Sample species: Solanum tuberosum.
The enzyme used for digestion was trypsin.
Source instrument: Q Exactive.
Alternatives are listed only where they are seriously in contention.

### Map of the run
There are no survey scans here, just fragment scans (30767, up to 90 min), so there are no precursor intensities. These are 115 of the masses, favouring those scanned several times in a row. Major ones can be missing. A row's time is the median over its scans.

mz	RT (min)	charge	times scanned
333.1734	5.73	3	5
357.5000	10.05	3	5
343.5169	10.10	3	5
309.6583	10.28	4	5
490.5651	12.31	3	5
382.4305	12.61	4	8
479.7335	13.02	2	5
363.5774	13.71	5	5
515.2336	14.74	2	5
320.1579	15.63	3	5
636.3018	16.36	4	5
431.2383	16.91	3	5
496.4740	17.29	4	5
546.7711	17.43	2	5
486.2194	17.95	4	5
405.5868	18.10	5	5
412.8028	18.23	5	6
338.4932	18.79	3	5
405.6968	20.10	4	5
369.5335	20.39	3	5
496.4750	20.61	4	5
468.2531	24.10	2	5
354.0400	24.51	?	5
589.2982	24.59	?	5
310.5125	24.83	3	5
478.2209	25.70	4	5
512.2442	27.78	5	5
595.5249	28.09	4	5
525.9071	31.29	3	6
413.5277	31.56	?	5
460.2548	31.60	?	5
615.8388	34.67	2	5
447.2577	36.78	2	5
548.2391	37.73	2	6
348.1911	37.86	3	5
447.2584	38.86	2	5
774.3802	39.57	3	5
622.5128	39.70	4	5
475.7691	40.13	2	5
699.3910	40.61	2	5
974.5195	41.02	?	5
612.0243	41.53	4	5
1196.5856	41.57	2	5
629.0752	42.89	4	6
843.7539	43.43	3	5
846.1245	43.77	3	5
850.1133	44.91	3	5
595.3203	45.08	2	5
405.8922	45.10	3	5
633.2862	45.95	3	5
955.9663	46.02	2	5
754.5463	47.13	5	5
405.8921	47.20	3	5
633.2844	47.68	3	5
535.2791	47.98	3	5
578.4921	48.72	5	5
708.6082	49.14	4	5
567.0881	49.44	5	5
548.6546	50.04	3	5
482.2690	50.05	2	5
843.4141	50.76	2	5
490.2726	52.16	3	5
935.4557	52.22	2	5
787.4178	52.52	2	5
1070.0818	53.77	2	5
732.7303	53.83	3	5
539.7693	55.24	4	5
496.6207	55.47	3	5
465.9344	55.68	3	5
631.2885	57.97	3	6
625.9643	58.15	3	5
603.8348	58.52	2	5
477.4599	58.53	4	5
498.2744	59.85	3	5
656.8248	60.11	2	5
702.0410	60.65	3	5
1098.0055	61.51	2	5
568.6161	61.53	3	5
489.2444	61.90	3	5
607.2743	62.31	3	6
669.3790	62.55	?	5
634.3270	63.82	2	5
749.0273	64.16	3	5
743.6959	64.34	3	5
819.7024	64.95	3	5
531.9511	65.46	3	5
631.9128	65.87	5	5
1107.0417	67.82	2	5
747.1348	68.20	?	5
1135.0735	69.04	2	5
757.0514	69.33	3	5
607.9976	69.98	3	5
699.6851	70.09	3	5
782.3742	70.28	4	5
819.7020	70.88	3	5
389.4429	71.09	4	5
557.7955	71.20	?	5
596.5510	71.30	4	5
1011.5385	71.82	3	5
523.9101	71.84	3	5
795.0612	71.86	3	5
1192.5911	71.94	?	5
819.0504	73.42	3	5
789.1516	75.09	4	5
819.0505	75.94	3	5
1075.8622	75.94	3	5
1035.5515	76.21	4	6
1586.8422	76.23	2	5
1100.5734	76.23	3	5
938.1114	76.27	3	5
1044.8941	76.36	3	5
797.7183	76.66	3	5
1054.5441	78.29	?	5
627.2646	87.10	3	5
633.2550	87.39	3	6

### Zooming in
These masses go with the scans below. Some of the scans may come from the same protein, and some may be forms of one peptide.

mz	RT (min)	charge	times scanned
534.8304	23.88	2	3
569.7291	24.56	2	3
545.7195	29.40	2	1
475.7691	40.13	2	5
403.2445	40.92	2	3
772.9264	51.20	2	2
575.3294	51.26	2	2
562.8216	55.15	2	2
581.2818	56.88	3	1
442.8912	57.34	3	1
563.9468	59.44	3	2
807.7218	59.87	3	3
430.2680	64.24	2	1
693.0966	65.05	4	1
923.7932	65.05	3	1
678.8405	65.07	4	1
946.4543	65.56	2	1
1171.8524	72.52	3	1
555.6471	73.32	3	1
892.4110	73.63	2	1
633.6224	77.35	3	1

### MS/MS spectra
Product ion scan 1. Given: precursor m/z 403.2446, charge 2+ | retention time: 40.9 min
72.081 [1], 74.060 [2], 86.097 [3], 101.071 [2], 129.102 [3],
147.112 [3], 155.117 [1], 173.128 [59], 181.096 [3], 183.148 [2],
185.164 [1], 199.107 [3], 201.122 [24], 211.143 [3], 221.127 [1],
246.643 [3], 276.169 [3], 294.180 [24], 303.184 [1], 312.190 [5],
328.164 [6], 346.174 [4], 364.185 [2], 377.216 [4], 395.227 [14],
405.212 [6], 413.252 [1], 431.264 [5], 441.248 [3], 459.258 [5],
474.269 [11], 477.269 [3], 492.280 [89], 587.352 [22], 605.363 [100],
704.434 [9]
Ions assigned: 147.112 = y1 +K, 294.180 = y2 +F, 395.227 = y3 +T, 492.280 = y4 +P, 246.643 = y4++, 605.363 = y5 +L, 303.184 = y5++, 704.434 = y6 +V, 201.122 = b2 +TV, 129.102 = y1-H2O, 276.169 = y2-H2O, 377.216 = y3-H2O, 474.269 = y4-H2O, 587.352 = y5-H2O, 74.060 = a1, 173.128 = a2, 181.096 = internal PT-H2O, 183.148 = internal LP-CO, 199.107 = internal PT, 211.143 = internal LP, 312.190 = internal LPT, 328.164 = internal PTF-H2O, 346.174 = internal PTF, 459.258 = internal LPTF, 72.081 = imm. V, 86.097 = imm. L/I
Candidate: TVLPTFK
Estimated probability: 0.99

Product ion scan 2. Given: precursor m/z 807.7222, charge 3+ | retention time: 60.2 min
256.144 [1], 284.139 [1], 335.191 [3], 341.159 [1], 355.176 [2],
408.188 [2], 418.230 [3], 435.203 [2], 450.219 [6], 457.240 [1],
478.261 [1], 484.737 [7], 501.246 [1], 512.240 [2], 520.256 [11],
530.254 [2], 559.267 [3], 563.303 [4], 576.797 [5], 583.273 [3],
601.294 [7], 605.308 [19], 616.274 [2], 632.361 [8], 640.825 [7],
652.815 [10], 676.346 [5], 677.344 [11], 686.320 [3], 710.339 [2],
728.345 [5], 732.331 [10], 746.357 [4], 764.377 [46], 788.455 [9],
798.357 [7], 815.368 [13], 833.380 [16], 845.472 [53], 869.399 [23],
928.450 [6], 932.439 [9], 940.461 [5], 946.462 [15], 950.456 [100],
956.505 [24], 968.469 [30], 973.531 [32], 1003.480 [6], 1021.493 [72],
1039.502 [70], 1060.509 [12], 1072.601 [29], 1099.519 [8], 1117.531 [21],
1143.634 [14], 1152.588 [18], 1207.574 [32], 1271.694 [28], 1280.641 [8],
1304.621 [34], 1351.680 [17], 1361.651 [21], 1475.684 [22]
Ions assigned: 335.191 = y3 +TSK, 450.219 = y4 +D, 563.303 = y5 +I, 677.344 = y6 +N, 764.377 = y7 +S, 950.456 = y8 +W, 1021.493 = y9 +A, 1207.574 = y10 +W, 1304.621 = y11 +P, 652.815 = y11++, 1361.651 = y12 +G, 1475.684 = y13 +N, 530.254 = b5, 601.294 = b6 +A, 732.331 = b7 +M, 833.380 = b8 +T, 946.462 = b9 +I, 1060.509 = b10 +N, 1117.531 = b11 +G, 559.267 = b11++, 746.357 = y7-H2O, 932.439 = y8-H2O, 1003.480 = y9-H2O, 512.240 = b5-H2O, 815.368 = b8-H2O, 408.188 = b8-H2O++, 928.450 = b9-H2O, 1099.519 = b11-H2O, 256.144 = internal PW-CO, 284.139 = internal PW, 341.159 = internal GPW, 355.176 = internal PWA, 501.246 = internal WSNI
Candidate: NKGETAMTINGPWAWSNIDTSK
Estimated probability: 0.99

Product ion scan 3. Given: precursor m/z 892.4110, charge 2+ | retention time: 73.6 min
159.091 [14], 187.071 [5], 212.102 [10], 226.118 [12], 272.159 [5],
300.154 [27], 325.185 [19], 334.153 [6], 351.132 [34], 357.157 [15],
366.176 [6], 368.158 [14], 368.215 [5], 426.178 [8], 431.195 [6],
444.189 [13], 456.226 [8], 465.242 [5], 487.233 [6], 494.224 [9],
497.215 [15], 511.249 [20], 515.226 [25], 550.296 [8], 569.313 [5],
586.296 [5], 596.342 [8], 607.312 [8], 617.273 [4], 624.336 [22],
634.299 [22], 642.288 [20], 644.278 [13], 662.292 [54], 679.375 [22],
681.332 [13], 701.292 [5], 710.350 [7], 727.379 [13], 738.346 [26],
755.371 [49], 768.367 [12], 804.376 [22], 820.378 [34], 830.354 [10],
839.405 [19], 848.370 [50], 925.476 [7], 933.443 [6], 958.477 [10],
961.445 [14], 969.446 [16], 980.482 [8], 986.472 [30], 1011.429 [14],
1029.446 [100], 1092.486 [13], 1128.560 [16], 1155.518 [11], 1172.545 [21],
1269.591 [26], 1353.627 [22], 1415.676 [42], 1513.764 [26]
Ions assigned: 368.158 = y2 +WY, 515.226 = y3 +F, 1029.446 = y8, 1353.627 = y11 +PNI, 187.071 = b2 +GE, 300.154 = b3 +I, 431.195 = b4 +M, 642.288 = b6 +PN, 755.371 = b7 +I, 980.482 = b9 +PQ, 1269.591 = b12 +MSA, 497.215 = y3-H2O, 1011.429 = y8-H2O, 738.346 = b7-NH3, 272.159 = a3, 727.379 = a7, 325.185 = internal PNI, 357.157 = internal PQM, 444.189 = internal PQMS, 456.226 = internal IMPN, 550.296 = internal PNIPQ, 662.292 = internal PQMSAF, 681.332 = internal PNIPQM, 159.091 = imm. W
Candidate: GEIMPNIPQMSAFWY
Estimated probability: 0.99

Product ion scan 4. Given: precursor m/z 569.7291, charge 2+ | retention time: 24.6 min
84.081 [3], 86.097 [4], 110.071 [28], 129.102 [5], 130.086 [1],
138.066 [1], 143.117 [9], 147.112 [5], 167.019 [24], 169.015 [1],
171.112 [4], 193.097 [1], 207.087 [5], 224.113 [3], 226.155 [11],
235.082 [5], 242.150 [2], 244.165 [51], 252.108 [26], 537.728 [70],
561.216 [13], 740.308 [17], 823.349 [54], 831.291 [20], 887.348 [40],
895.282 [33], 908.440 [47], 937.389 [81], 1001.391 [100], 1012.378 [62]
Ions assigned: none
Candidate: unassigned

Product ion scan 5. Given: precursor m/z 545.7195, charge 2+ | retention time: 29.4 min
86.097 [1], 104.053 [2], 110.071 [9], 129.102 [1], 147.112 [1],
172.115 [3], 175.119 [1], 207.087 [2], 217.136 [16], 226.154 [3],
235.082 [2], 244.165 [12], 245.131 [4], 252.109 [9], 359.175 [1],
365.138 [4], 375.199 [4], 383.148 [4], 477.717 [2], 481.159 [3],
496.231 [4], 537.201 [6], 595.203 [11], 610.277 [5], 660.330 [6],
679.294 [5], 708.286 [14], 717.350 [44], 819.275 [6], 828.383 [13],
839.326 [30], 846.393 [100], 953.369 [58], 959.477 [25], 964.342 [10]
Ions assigned: none
Candidate: no peptide assigned

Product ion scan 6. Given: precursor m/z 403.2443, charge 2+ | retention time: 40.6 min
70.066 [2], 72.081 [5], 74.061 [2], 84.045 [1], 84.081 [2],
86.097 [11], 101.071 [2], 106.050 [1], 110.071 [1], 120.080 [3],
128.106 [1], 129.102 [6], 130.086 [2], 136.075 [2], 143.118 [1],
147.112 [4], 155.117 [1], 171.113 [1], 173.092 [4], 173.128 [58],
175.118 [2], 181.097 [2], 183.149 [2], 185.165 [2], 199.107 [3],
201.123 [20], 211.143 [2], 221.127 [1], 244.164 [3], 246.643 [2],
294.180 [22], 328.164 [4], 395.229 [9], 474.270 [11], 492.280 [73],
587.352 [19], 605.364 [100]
The same precursor as scan 1 and at about the same time. Shared peaks include that scan's b2, y1, y2, y3, y4, y4++ and y5.
Ions assigned: 147.112 = y1 +K, 294.180 = y2 +F, 395.229 = y3 +T, 492.280 = y4 +P, 246.643 = y4++, 605.364 = y5 +L, 201.123 = b2 +TV, 129.102 = y1-H2O, 130.086 = y1-NH3, 474.270 = y4-H2O, 587.352 = y5-H2O, 74.061 = a1, 173.128 = a2, 171.113 = internal PT-CO, 181.097 = internal PT-H2O, 183.149 = internal LP-CO, 199.107 = internal PT, 211.143 = internal LP, 70.066 = imm. P, 72.081 = imm. V, 84.081 = imm. K-NH3, 86.097 = imm. L/I, 120.080 = imm. F
Candidate: TVLPTFK
Estimated probability: 0.99

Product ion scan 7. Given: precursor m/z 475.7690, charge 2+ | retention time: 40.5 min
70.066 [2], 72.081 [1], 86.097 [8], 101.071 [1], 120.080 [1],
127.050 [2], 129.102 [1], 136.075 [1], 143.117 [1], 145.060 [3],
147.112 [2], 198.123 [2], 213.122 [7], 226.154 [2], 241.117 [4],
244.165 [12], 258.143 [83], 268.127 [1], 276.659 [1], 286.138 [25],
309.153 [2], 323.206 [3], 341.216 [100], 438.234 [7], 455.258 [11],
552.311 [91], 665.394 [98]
Ions assigned: none
Candidate: unknown

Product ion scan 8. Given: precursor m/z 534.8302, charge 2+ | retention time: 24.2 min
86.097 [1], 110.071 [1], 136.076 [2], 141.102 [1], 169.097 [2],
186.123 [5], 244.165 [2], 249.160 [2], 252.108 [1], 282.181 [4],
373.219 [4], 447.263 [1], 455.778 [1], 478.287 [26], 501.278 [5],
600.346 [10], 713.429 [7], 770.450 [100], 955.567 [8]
Ions assigned: 600.346 = y5, 770.450 = y7 +AV, 186.123 = b2 +GK, 169.097 = b2-NH3, 282.181 = b3-NH3, 86.097 = imm. L/I
Candidate: GKLAVKEAPR
Estimated probability: 0.55

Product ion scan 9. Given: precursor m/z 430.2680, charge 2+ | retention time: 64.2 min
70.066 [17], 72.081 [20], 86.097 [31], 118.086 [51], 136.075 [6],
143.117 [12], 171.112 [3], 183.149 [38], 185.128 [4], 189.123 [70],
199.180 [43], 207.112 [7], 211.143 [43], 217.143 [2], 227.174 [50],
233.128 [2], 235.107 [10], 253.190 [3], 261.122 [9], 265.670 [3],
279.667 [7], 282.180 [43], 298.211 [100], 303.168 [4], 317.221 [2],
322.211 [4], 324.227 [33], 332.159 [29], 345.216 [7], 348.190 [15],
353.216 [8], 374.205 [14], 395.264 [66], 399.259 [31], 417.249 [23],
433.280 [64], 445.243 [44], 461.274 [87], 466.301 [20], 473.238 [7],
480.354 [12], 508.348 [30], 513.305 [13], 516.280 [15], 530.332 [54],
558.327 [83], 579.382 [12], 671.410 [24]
Ions assigned: 118.086 = y1 +V, 189.123 = y2 +A, 399.259 = y4 +PI, 227.174 = b2 +LI, 298.211 = b3 +A, 461.274 = b4 +Y, 558.327 = b5 +P, 671.410 = b6 +I, 171.112 = y2-H2O, 199.180 = a2, 433.280 = a4, 530.332 = a5, 183.149 = internal PI-CO, 185.128 = internal IA, 207.112 = internal AY-CO, 211.143 = internal PI, 233.128 = internal YP-CO, 235.107 = internal AY, 261.122 = internal YP, 282.180 = internal PIA, 332.159 = internal AYP, 348.190 = internal IAY, 374.205 = internal YPI, 445.243 = internal IAYP, 70.066 = imm. P, 72.081 = imm. V, 86.097 = imm. L/I, 136.075 = imm. Y
Candidate: LIAYPIAV
Estimated probability: 0.99

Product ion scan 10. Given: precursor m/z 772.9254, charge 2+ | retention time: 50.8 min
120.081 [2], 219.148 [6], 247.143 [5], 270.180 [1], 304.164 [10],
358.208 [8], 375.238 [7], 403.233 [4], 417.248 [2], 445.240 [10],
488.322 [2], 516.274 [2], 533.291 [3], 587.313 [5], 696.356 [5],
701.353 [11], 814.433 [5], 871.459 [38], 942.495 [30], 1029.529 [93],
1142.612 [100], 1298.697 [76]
Ions assigned: 358.208 = y3 +PNK, 445.240 = y4 +S, 516.274 = y5 +A, 587.313 = y6 +A, 701.353 = y7 +N, 814.433 = y8 +I, 871.459 = y9 +G, 942.495 = y10 +A, 1029.529 = y11 +S, 1142.612 = y12 +L, 1298.697 = y14 +GV, 247.143 = b2 +FV, 304.164 = b3 +G, 403.233 = b4 +V, 219.148 = a2, 375.238 = a4, 270.180 = internal GVL, 120.081 = imm. F
Candidate: FVGVLSAGINAASPNK
Estimated probability: 0.99

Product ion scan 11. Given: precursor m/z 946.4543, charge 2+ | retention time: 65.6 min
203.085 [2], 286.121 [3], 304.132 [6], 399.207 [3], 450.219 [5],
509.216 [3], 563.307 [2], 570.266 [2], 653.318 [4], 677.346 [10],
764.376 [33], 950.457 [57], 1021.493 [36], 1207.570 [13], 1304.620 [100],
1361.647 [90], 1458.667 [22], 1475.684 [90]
Against scan 2, the neutral mass is about 529.25 Da lighter. The peaks in common include that scan's y6, y7, y8, y9, y10, y11, y12 and y13. Shifted by that mass: scan 2's b7 to 203.085 (b2 here), b8 to 304.132 (b3 here).
Ions assigned: 450.219 = y4, 563.307 = y5 +I, 677.346 = y6 +N, 764.376 = y7 +S, 950.457 = y8 +W, 1021.493 = y9 +A, 1207.570 = y10 +W, 1304.620 = y11 +P, 1361.647 = y12 +G, 1475.684 = y13 +N, 203.085 = b2 +AM, 304.132 = b3 +T, 1458.667 = y13-NH3, 286.121 = b3-H2O, 399.207 = b4-H2O, 570.266 = b6-H2O
Candidate: AMTINGPWAWSNIDTSK
Estimated probability: 0.99

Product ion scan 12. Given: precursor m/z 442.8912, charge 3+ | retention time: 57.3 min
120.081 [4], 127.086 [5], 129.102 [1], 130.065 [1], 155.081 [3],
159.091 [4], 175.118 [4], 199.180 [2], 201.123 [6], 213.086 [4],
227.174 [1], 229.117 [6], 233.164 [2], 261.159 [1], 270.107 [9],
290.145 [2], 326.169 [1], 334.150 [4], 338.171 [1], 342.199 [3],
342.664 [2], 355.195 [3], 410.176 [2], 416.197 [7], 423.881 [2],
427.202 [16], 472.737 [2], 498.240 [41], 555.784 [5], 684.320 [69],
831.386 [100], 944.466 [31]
Ions assigned: 175.118 = y1 +R, 290.145 = y2 +D, 427.202 = y3 +H, 498.240 = y4 +A, 684.320 = y5 +W, 342.664 = y5++, 831.386 = y6 +F, 416.197 = y6++, 944.466 = y7 +I, 472.737 = y7++, 423.881 = y10+++ +PDI, 155.081 = b2 +GP, 270.107 = b3 +D, 410.176 = y3-NH3, 334.150 = y5-NH3++, 127.086 = a2, 199.180 = internal II-CO, 201.123 = internal DI-CO, 213.086 = internal PD, 227.174 = internal II, 229.117 = internal DI, 233.164 = internal IF-CO, 261.159 = internal IF, 326.169 = internal PDI, 342.199 = internal DII, 120.081 = imm. F, 159.091 = imm. W
Candidate: GPDIIFWAHDR
Estimated probability: 0.99

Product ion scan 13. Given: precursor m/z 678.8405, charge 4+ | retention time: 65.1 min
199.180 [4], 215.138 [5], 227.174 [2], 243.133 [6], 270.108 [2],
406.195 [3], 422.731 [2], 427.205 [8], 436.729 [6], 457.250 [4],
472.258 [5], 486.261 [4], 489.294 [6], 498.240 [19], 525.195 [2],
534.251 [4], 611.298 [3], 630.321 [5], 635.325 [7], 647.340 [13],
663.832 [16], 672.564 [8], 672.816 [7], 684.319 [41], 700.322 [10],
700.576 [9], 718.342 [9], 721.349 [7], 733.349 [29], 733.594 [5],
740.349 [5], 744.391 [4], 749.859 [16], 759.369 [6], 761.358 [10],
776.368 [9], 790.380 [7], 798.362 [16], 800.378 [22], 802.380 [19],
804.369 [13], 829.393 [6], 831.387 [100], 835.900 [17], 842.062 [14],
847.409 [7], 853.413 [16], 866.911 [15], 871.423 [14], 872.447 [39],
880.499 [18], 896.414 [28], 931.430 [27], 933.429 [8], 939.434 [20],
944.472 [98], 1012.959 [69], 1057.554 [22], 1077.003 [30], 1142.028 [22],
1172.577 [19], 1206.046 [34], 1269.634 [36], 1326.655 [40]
Against scan 12, the neutral mass is about 1385.68 Da heavier. The peaks in common include scan 12's y3, y4, y5, y6 and y7.
Ions assigned: 427.205 = y3 +HDR, 498.240 = y4 +A, 684.319 = y5 +W, 831.387 = y6 +F, 944.472 = y7 +I, 1057.554 = y8 +I, 1172.577 = y9 +D, 1269.634 = y10 +P, 635.325 = y10++, 1326.655 = y11 +G, 663.832 = y11++, 721.349 = y12++ +D, 749.859 = y13++ +G, 800.378 = y14++ +T, 835.900 = y15++ +A, 871.423 = y16++ +A, 243.133 = b2 +LE, 647.340 = b5 +EKF, 744.391 = b6 +P, 872.447 = b7 +Q, 436.729 = b7++, 486.261 = b8++ +V, 215.138 = a2, 199.180 = internal II-CO, 227.174 = internal II, 270.108 = internal DGP, 534.251 = internal EEKF
Candidate: LEEKFPQVAATGDGPDIIFWAHDR
Estimated probability: 0.99

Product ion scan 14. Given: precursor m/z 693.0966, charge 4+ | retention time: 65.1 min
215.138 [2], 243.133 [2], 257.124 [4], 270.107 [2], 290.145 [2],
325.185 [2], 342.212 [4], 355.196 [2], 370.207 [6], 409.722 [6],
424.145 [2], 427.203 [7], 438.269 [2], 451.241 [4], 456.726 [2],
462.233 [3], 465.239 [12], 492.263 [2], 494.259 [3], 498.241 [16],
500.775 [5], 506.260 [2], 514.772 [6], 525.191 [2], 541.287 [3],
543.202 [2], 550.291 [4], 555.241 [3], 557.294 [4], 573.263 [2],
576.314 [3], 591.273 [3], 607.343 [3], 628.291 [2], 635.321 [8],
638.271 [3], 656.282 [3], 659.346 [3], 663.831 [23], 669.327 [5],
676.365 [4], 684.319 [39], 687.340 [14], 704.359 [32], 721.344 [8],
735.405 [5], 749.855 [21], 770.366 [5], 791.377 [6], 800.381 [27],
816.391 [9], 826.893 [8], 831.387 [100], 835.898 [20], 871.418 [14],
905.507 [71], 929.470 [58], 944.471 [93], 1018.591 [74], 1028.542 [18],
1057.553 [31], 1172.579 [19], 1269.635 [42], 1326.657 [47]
Relative to scan 13, this peptide measures about 57.02 Da heavier. Recurring here: scan 13's y10++, y11, y11++, y12++, y13++, y14++, y15++ and y16++. Moved by the same mass, divided by the ion's charge: scan 13's b5 to 704.359, b7 to 929.470, b7++ to 465.239, b8++ to 514.772.
Ions assigned: 290.145 = y2 +DR, 427.203 = y3 +H, 498.241 = y4 +A, 684.319 = y5 +W, 831.387 = y6 +F, 944.471 = y7 +I, 1057.553 = y8 +I, 1172.579 = y9 +D, 1269.635 = y10 +P, 635.321 = y10++, 1326.657 = y11 +G, 663.831 = y11++, 721.344 = y12++ +D, 749.855 = y13++ +G, 800.381 = y14++ +T, 835.898 = y15++ +A, 871.418 = y16++ +A, 243.133 = b2 +LE, 557.294 = b4 +EK[Carbamidomethyl], 704.359 = b5 +F, 929.470 = b7 +PQ, 465.239 = b7++, 1028.542 = b8 +V, 514.772 = b8++, 550.291 = b9++ +A, 791.377 = y14-H2O++, 826.893 = y15-H2O++, 687.340 = b5-NH3, 456.726 = b7-NH3++, 506.260 = b8-NH3++, 541.287 = b9-H2O++, 215.138 = a2, 676.365 = a5, 270.107 = internal DGP, 325.185 = internal PQV, 370.207 = internal QVAA, 462.233 = internal EK[Carbamidomethyl]F, 591.273 = internal EEK[Carbamidomethyl]F
Candidate: LEEK[Carbamidomethyl]FPQVAATGDGPDIIFWAHDR
Estimated probability: 0.60
Not ruled out: LEE[Carbamidomethyl]KFPQVAATGDGPDIIFWAHDR (0.10)
Too few site-determining ions to place the modification firmly.

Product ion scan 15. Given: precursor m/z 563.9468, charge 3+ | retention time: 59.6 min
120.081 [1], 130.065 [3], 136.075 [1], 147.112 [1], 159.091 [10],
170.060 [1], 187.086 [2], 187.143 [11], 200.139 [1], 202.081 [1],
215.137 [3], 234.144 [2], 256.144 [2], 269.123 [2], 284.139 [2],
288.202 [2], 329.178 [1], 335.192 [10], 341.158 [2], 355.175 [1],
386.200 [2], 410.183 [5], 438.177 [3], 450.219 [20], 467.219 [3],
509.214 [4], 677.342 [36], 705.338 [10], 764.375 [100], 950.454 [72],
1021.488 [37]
Compared with scan 11, this peptide measures about 202.08 Da lighter. The peaks in common include scan 11's y4, y6, y7, y8 and y9.
Ions assigned: 147.112 = y1 +K, 234.144 = y2 +S, 335.192 = y3 +T, 450.219 = y4 +D, 677.342 = y6 +NI, 764.375 = y7 +S, 950.454 = y8 +W, 1021.488 = y9 +A, 215.137 = b2 +TI, 329.178 = b3 +N, 386.200 = b4 +G, 467.219 = y8-NH3++, 187.143 = a2, 202.081 = internal SN, 256.144 = internal PW-CO, 269.123 = internal NGP, 284.139 = internal PW, 341.158 = internal GPW, 355.175 = internal PWA, 159.091 = imm. W
Candidate: TINGPWAWSNIDTSK
Estimated probability: 0.99

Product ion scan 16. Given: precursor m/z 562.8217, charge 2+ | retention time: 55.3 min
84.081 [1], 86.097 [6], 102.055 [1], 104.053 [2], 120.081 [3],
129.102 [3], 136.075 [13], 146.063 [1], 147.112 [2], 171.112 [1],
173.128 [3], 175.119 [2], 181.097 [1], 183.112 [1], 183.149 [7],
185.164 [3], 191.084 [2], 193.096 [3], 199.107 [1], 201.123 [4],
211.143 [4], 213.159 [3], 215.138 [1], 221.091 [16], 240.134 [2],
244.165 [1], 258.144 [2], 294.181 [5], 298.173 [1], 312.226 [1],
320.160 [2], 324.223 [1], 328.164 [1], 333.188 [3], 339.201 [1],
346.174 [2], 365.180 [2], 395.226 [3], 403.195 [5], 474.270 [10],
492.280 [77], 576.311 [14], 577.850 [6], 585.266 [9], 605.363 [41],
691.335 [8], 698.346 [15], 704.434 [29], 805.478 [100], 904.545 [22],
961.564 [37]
Ions assigned: 147.112 = y1 +K, 605.363 = y5, 704.434 = y6 +V, 805.478 = y7 +T, 904.545 = y8 +V, 961.564 = y9 +G, 221.091 = b2 +YG, 320.160 = b3 +V, 129.102 = y1-H2O, 294.181 = y5-H2O++, 403.195 = b4-H2O, 193.096 = a2, 171.112 = internal PT-CO, 173.128 = internal VT-CO, 181.097 = internal PT-H2O, 183.112 = internal VT-H2O, 199.107 = internal PT, 201.123 = internal VT, 215.138 = internal TL, 240.134 = internal GVT-H2O, 258.144 = internal GVT, 328.164 = internal FPT-H2O, 346.174 = internal FPT, 84.081 = imm. K-NH3, 86.097 = imm. L/I, 120.081 = imm. F, 136.075 = imm. Y
Candidate: YGVTVFPTLK
Estimated probability: 0.99

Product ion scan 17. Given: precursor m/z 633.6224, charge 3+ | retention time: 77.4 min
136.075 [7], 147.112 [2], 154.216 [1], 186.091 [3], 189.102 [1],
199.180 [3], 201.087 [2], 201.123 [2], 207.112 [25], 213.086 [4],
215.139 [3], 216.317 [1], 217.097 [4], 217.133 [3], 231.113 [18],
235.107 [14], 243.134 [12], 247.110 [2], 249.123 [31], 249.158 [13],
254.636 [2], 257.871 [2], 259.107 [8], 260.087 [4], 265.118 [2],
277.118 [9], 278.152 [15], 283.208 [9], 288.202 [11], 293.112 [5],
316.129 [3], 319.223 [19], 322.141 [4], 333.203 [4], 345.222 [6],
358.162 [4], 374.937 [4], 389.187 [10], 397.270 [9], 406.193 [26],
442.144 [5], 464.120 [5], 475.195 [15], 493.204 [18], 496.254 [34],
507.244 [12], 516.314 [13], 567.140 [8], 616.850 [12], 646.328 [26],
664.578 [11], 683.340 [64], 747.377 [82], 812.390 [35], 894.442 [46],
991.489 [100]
Ions assigned: none
Candidate: none found

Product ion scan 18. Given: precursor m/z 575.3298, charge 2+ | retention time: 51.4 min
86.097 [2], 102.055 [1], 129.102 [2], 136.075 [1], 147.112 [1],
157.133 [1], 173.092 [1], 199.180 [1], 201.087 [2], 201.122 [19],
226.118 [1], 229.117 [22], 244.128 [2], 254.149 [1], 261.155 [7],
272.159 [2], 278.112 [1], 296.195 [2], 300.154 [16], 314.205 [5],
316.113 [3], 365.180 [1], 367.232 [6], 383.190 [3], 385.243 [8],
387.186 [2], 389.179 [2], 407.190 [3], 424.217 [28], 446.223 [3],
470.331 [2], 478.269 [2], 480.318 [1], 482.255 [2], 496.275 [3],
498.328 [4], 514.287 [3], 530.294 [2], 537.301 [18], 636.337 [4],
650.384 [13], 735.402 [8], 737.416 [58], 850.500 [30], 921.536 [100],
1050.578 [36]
Ions assigned: 147.112 = y1 +K, 261.155 = y2 +N, 424.217 = y3 +Y, 537.301 = y4 +I, 650.384 = y5 +L, 737.416 = y6 +S, 850.500 = y7 +L, 921.536 = y8 +A, 1050.578 = y9 +E, 229.117 = b2 +VE, 300.154 = b3 +A, 129.102 = y1-H2O, 244.128 = y2-NH3, 407.190 = y3-NH3, 482.255 = b5-H2O, 201.122 = a2, 272.159 = a3, 173.092 = internal EA-CO, 201.087 = internal EA, 278.112 = internal YN, 296.195 = internal LSL-H2O, 314.205 = internal LSL, 385.243 = internal ALSL, 86.097 = imm. L/I, 102.055 = imm. E, 136.075 = imm. Y
Candidate: VEALSLIYNK
Estimated probability: 0.99

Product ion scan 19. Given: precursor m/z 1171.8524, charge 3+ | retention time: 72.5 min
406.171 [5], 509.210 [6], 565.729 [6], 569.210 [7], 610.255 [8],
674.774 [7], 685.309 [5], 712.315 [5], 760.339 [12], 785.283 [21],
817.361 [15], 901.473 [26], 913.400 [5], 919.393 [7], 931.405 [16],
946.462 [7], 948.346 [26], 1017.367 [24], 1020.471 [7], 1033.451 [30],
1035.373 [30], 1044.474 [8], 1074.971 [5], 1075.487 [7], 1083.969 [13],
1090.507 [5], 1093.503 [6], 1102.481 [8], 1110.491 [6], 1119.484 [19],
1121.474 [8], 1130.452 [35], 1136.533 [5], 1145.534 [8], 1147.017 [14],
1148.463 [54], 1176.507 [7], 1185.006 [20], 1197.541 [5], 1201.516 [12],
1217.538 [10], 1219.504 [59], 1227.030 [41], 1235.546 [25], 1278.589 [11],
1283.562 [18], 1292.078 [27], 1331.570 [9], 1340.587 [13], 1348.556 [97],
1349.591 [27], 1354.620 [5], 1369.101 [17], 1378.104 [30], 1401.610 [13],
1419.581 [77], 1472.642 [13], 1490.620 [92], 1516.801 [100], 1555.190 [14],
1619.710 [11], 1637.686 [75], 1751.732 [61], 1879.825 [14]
Ions assigned: 406.171 = y3 +WSN, 760.339 = y6 +PWA, 817.361 = y7 +G, 931.405 = y8 +N, 1044.474 = y9 +I, 1145.534 = y10 +T, 569.210 = b5, 785.283 = b7 +TD, 948.346 = b8 +Y, 1035.373 = b9 +S, 1148.463 = b10 +I, 1219.504 = b11 +A, 610.255 = b11++, 1348.556 = b12 +E, 674.774 = b12++, 1419.581 = b13 +A, 1490.620 = b14 +A, 1637.686 = b15 +F, 1751.732 = b16 +N, 1879.825 = b17 +K, 1033.451 = b19++ +GE, 1083.969 = b20++ +T, 1119.484 = b21++ +A, 1185.006 = b22++ +M, 1235.546 = b23++ +T, 1292.078 = b24++ +I, 913.400 = y8-H2O, 1017.367 = b9-H2O, 1130.452 = b10-H2O, 565.729 = b10-H2O++, 1074.971 = b20-H2O++, 1110.491 = b21-H2O++, 1176.507 = b22-NH3++, 1227.030 = b23-NH3++, 1283.562 = b24-NH3++, 1340.587 = b25-NH3++, 1369.101 = b26-NH3++
Candidate: HMNADTDYSIAEAAFNKGETAMTINGPWAWSN
Estimated probability: 0.99

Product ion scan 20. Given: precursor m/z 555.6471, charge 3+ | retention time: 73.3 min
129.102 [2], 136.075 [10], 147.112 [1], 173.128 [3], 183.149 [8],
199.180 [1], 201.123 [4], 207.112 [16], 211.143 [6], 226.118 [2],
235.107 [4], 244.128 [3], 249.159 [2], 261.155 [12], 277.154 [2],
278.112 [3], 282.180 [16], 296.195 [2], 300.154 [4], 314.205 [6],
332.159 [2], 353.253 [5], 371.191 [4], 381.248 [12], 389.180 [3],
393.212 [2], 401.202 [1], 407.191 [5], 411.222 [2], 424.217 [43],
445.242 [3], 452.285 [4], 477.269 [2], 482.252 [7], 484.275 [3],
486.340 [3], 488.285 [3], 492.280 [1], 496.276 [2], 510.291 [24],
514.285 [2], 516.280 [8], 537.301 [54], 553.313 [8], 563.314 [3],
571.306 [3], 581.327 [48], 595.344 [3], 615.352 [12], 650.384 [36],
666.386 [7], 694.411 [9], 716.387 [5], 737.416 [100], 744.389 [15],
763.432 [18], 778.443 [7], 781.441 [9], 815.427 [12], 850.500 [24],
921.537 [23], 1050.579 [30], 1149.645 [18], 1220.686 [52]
Relative to scan 18, the neutral mass is about 515.27 Da heavier. Recurring here: scan 18's y2, y3, y4, y5, y6, y7, y8 and y9. Moved by the same mass: scan 18's b2 to 744.389 (b7 here), b3 to 815.427 (b8 here).
Ions assigned: 147.112 = y1 +K, 261.155 = y2 +N, 424.217 = y3 +Y, 537.301 = y4 +I, 650.384 = y5 +L, 737.416 = y6 +S, 850.500 = y7 +L, 921.537 = y8 +A, 1050.579 = y9 +E, 1149.645 = y10 +V, 1220.686 = y11 +A, 235.107 = b2 +AY, 332.159 = b3 +P, 445.242 = b4 +I, 516.280 = b5 +A, 615.352 = b6 +V, 744.389 = b7 +E, 815.427 = b8 +A, 129.102 = y1-H2O, 244.128 = y2-NH3, 407.191 = y3-NH3, 207.112 = a2, 488.285 = a5, 173.128 = internal LS-CO, 183.149 = internal PI-CO, 201.123 = internal LS, 211.143 = internal PI, 249.159 = internal IY-CO, 277.154 = internal IY, 278.112 = internal YN, 282.180 = internal PIA, 296.195 = internal LSL-H2O, 300.154 = internal AVE, 314.205 = internal LSL, 371.191 = internal AVEA, 381.248 = internal PIAV, 401.202 = internal EALS, 477.269 = internal SLIY, 510.291 = internal PIAVE, 581.327 = internal PIAVEA, 136.075 = imm. Y
Candidate: AYPIAVEALSLIYNK
Estimated probability: 0.99

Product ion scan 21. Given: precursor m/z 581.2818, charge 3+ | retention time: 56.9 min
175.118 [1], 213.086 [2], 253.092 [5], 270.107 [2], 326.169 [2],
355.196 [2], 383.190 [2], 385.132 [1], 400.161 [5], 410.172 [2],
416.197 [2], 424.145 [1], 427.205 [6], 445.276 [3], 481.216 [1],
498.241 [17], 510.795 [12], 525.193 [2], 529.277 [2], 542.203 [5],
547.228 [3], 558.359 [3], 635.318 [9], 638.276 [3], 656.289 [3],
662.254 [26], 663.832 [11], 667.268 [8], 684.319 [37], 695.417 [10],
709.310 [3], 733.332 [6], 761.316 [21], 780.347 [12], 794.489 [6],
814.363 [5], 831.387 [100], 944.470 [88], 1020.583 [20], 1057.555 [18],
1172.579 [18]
Compared with scan 12, the neutral mass is about 415.17 Da heavier. The peaks in common include that scan's y1, y3, y4, y5, y6, y6++ and y7.
Ions assigned: 175.118 = y1 +R, 427.205 = y3 +HD, 498.241 = y4 +A, 684.319 = y5 +W, 831.387 = y6 +F, 416.197 = y6++, 944.470 = y7 +I, 1057.555 = y8 +I, 529.277 = y8++, 1172.579 = y9 +D, 635.318 = y10++ +P, 663.832 = y11++ +G, 481.216 = y4-NH3, 814.363 = y6-NH3, 667.268 = b8-H2O, 780.347 = b9-H2O, 213.086 = internal PD, 253.092 = internal HD, 270.107 = internal DGP, 326.169 = internal PDI, 383.190 = internal GPDI, 385.132 = internal DGPD
Candidate: AATGDGPDIIFWAHDR
Estimated probability: 0.99

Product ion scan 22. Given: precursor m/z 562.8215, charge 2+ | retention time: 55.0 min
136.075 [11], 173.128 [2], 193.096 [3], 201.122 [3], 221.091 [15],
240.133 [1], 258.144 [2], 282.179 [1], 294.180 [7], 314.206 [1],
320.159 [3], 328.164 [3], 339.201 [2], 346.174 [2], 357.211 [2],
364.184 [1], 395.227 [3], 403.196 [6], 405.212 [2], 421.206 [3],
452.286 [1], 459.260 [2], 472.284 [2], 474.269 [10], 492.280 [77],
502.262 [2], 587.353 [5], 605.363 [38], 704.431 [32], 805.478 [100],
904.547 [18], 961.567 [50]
The same precursor as scan 16 and at about the same time. The peaks in common include that scan's b2, b3, y5, y6, y7, y8 and y9.
Ions assigned: 605.363 = y5, 704.431 = y6 +V, 805.478 = y7 +T, 904.547 = y8 +V, 961.567 = y9 +G, 221.091 = b2 +YG, 320.159 = b3 +V, 421.206 = b4 +T, 587.353 = y5-H2O, 294.180 = y5-H2O++, 472.284 = y9-H2O++, 403.196 = b4-H2O, 502.262 = b5-H2O, 193.096 = a2, 173.128 = internal VT-CO, 201.122 = internal VT, 240.133 = internal GVT-H2O, 258.144 = internal GVT, 328.164 = internal FPT-H2O, 346.174 = internal FPT, 357.211 = internal GVTV, 459.260 = internal FPTL, 136.075 = imm. Y
Candidate: YGVTVFPTLK
Estimated probability: 0.99

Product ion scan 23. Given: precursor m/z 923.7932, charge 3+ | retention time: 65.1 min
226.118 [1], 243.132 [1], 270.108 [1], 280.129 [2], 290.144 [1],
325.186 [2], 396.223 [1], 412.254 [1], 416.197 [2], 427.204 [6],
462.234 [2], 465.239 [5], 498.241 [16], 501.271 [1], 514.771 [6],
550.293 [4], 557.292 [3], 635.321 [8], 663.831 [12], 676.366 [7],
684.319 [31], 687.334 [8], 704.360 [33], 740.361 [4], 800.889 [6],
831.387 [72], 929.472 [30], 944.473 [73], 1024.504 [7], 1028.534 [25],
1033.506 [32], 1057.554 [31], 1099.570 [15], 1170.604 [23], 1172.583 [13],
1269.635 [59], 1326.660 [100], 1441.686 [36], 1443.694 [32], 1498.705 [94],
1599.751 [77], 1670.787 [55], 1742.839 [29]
Compared with scan 13, this peptide measures about 57.02 Da heavier. Recurring here: scan 13's y6, y7, y8, y9, y10, y10++, y11 and y11++. Moved by the same mass, divided by the ion's charge: scan 13's b5 to 704.360, b7 to 929.472, b7++ to 465.239, b8++ to 514.771.
Ions assigned: 290.144 = y2 +DR, 427.204 = y3 +H, 498.241 = y4 +A, 684.319 = y5 +W, 831.387 = y6 +F, 416.197 = y6++, 944.473 = y7 +I, 1057.554 = y8 +I, 1172.583 = y9 +D, 1269.635 = y10 +P, 635.321 = y10++, 1326.660 = y11 +G, 663.831 = y11++, 1441.686 = y12 +D, 1498.705 = y13 +G, 1599.751 = y14 +T, 1670.787 = y15 +A, 1033.506 = y19++, 243.132 = b2 +LE, 557.292 = b4 +EK[Carbamidomethyl], 704.360 = b5 +F, 929.472 = b7 +PQ, 465.239 = b7++, 1028.534 = b8 +V, 514.771 = b8++, 1099.570 = b9 +A, 550.293 = b9++, 1170.604 = b10 +A, 1024.504 = y19-H2O++, 687.334 = b5-NH3, 676.366 = a5, 226.118 = internal PQ, 270.108 = internal DGP, 325.186 = internal PQV, 396.223 = internal PQVA, 462.234 = internal EK[Carbamidomethyl]F
Candidate: LEEK[Carbamidomethyl]FPQVAATGDGPDIIFWAHDR
Estimated probability: 0.60
Not ruled out: LEE[Carbamidomethyl]KFPQVAATGDGPDIIFWAHDR (0.10); [Carbamidomethyl]-LEEKFPQVAATGDGPDIIFWAHDR (0.05)
Too few site-determining ions to place the modification firmly.

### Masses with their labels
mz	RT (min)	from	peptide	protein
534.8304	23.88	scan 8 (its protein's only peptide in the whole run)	GKLAVKEAPR (uncertain)	S1 motif domain-containing protein (A0ABQ7VC39), if the peptide is right (rests on one peptide)
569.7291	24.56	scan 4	unknown	-
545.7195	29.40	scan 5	unknown	-
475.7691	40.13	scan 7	unknown	-
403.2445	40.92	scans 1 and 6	TVLPTFK	-
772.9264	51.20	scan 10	FVGVLSAGINAASPNK	-
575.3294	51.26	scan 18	VEALSLIYNK	-
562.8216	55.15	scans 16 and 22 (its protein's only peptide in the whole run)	YGVTVFPTLK	pdi (rests on one peptide)
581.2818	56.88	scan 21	AATGDGPDIIFWAHDR	-
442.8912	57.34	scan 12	GPDIIFWAHDR	-
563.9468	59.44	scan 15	TINGPWAWSNIDTSK	-
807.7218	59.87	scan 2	NKGETAMTINGPWAWSNIDTSK	-
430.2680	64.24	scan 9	LIAYPIAV	-
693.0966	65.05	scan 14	LEEK[Carbamidomethyl]FPQVAATGDGPDIIFWAHDR (uncertain)	-
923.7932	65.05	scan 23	LEEK[Carbamidomethyl]FPQVAATGDGPDIIFWAHDR (uncertain)	-
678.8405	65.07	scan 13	LEEKFPQVAATGDGPDIIFWAHDR	-
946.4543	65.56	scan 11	AMTINGPWAWSNIDTSK	-
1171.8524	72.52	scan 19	HMNADTDYSIAEAAFNKGETAMTINGPWAWSN	-
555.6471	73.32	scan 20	AYPIAVEALSLIYNK	-
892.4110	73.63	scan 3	GEIMPNIPQMSAFWY	-
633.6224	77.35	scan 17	unknown	-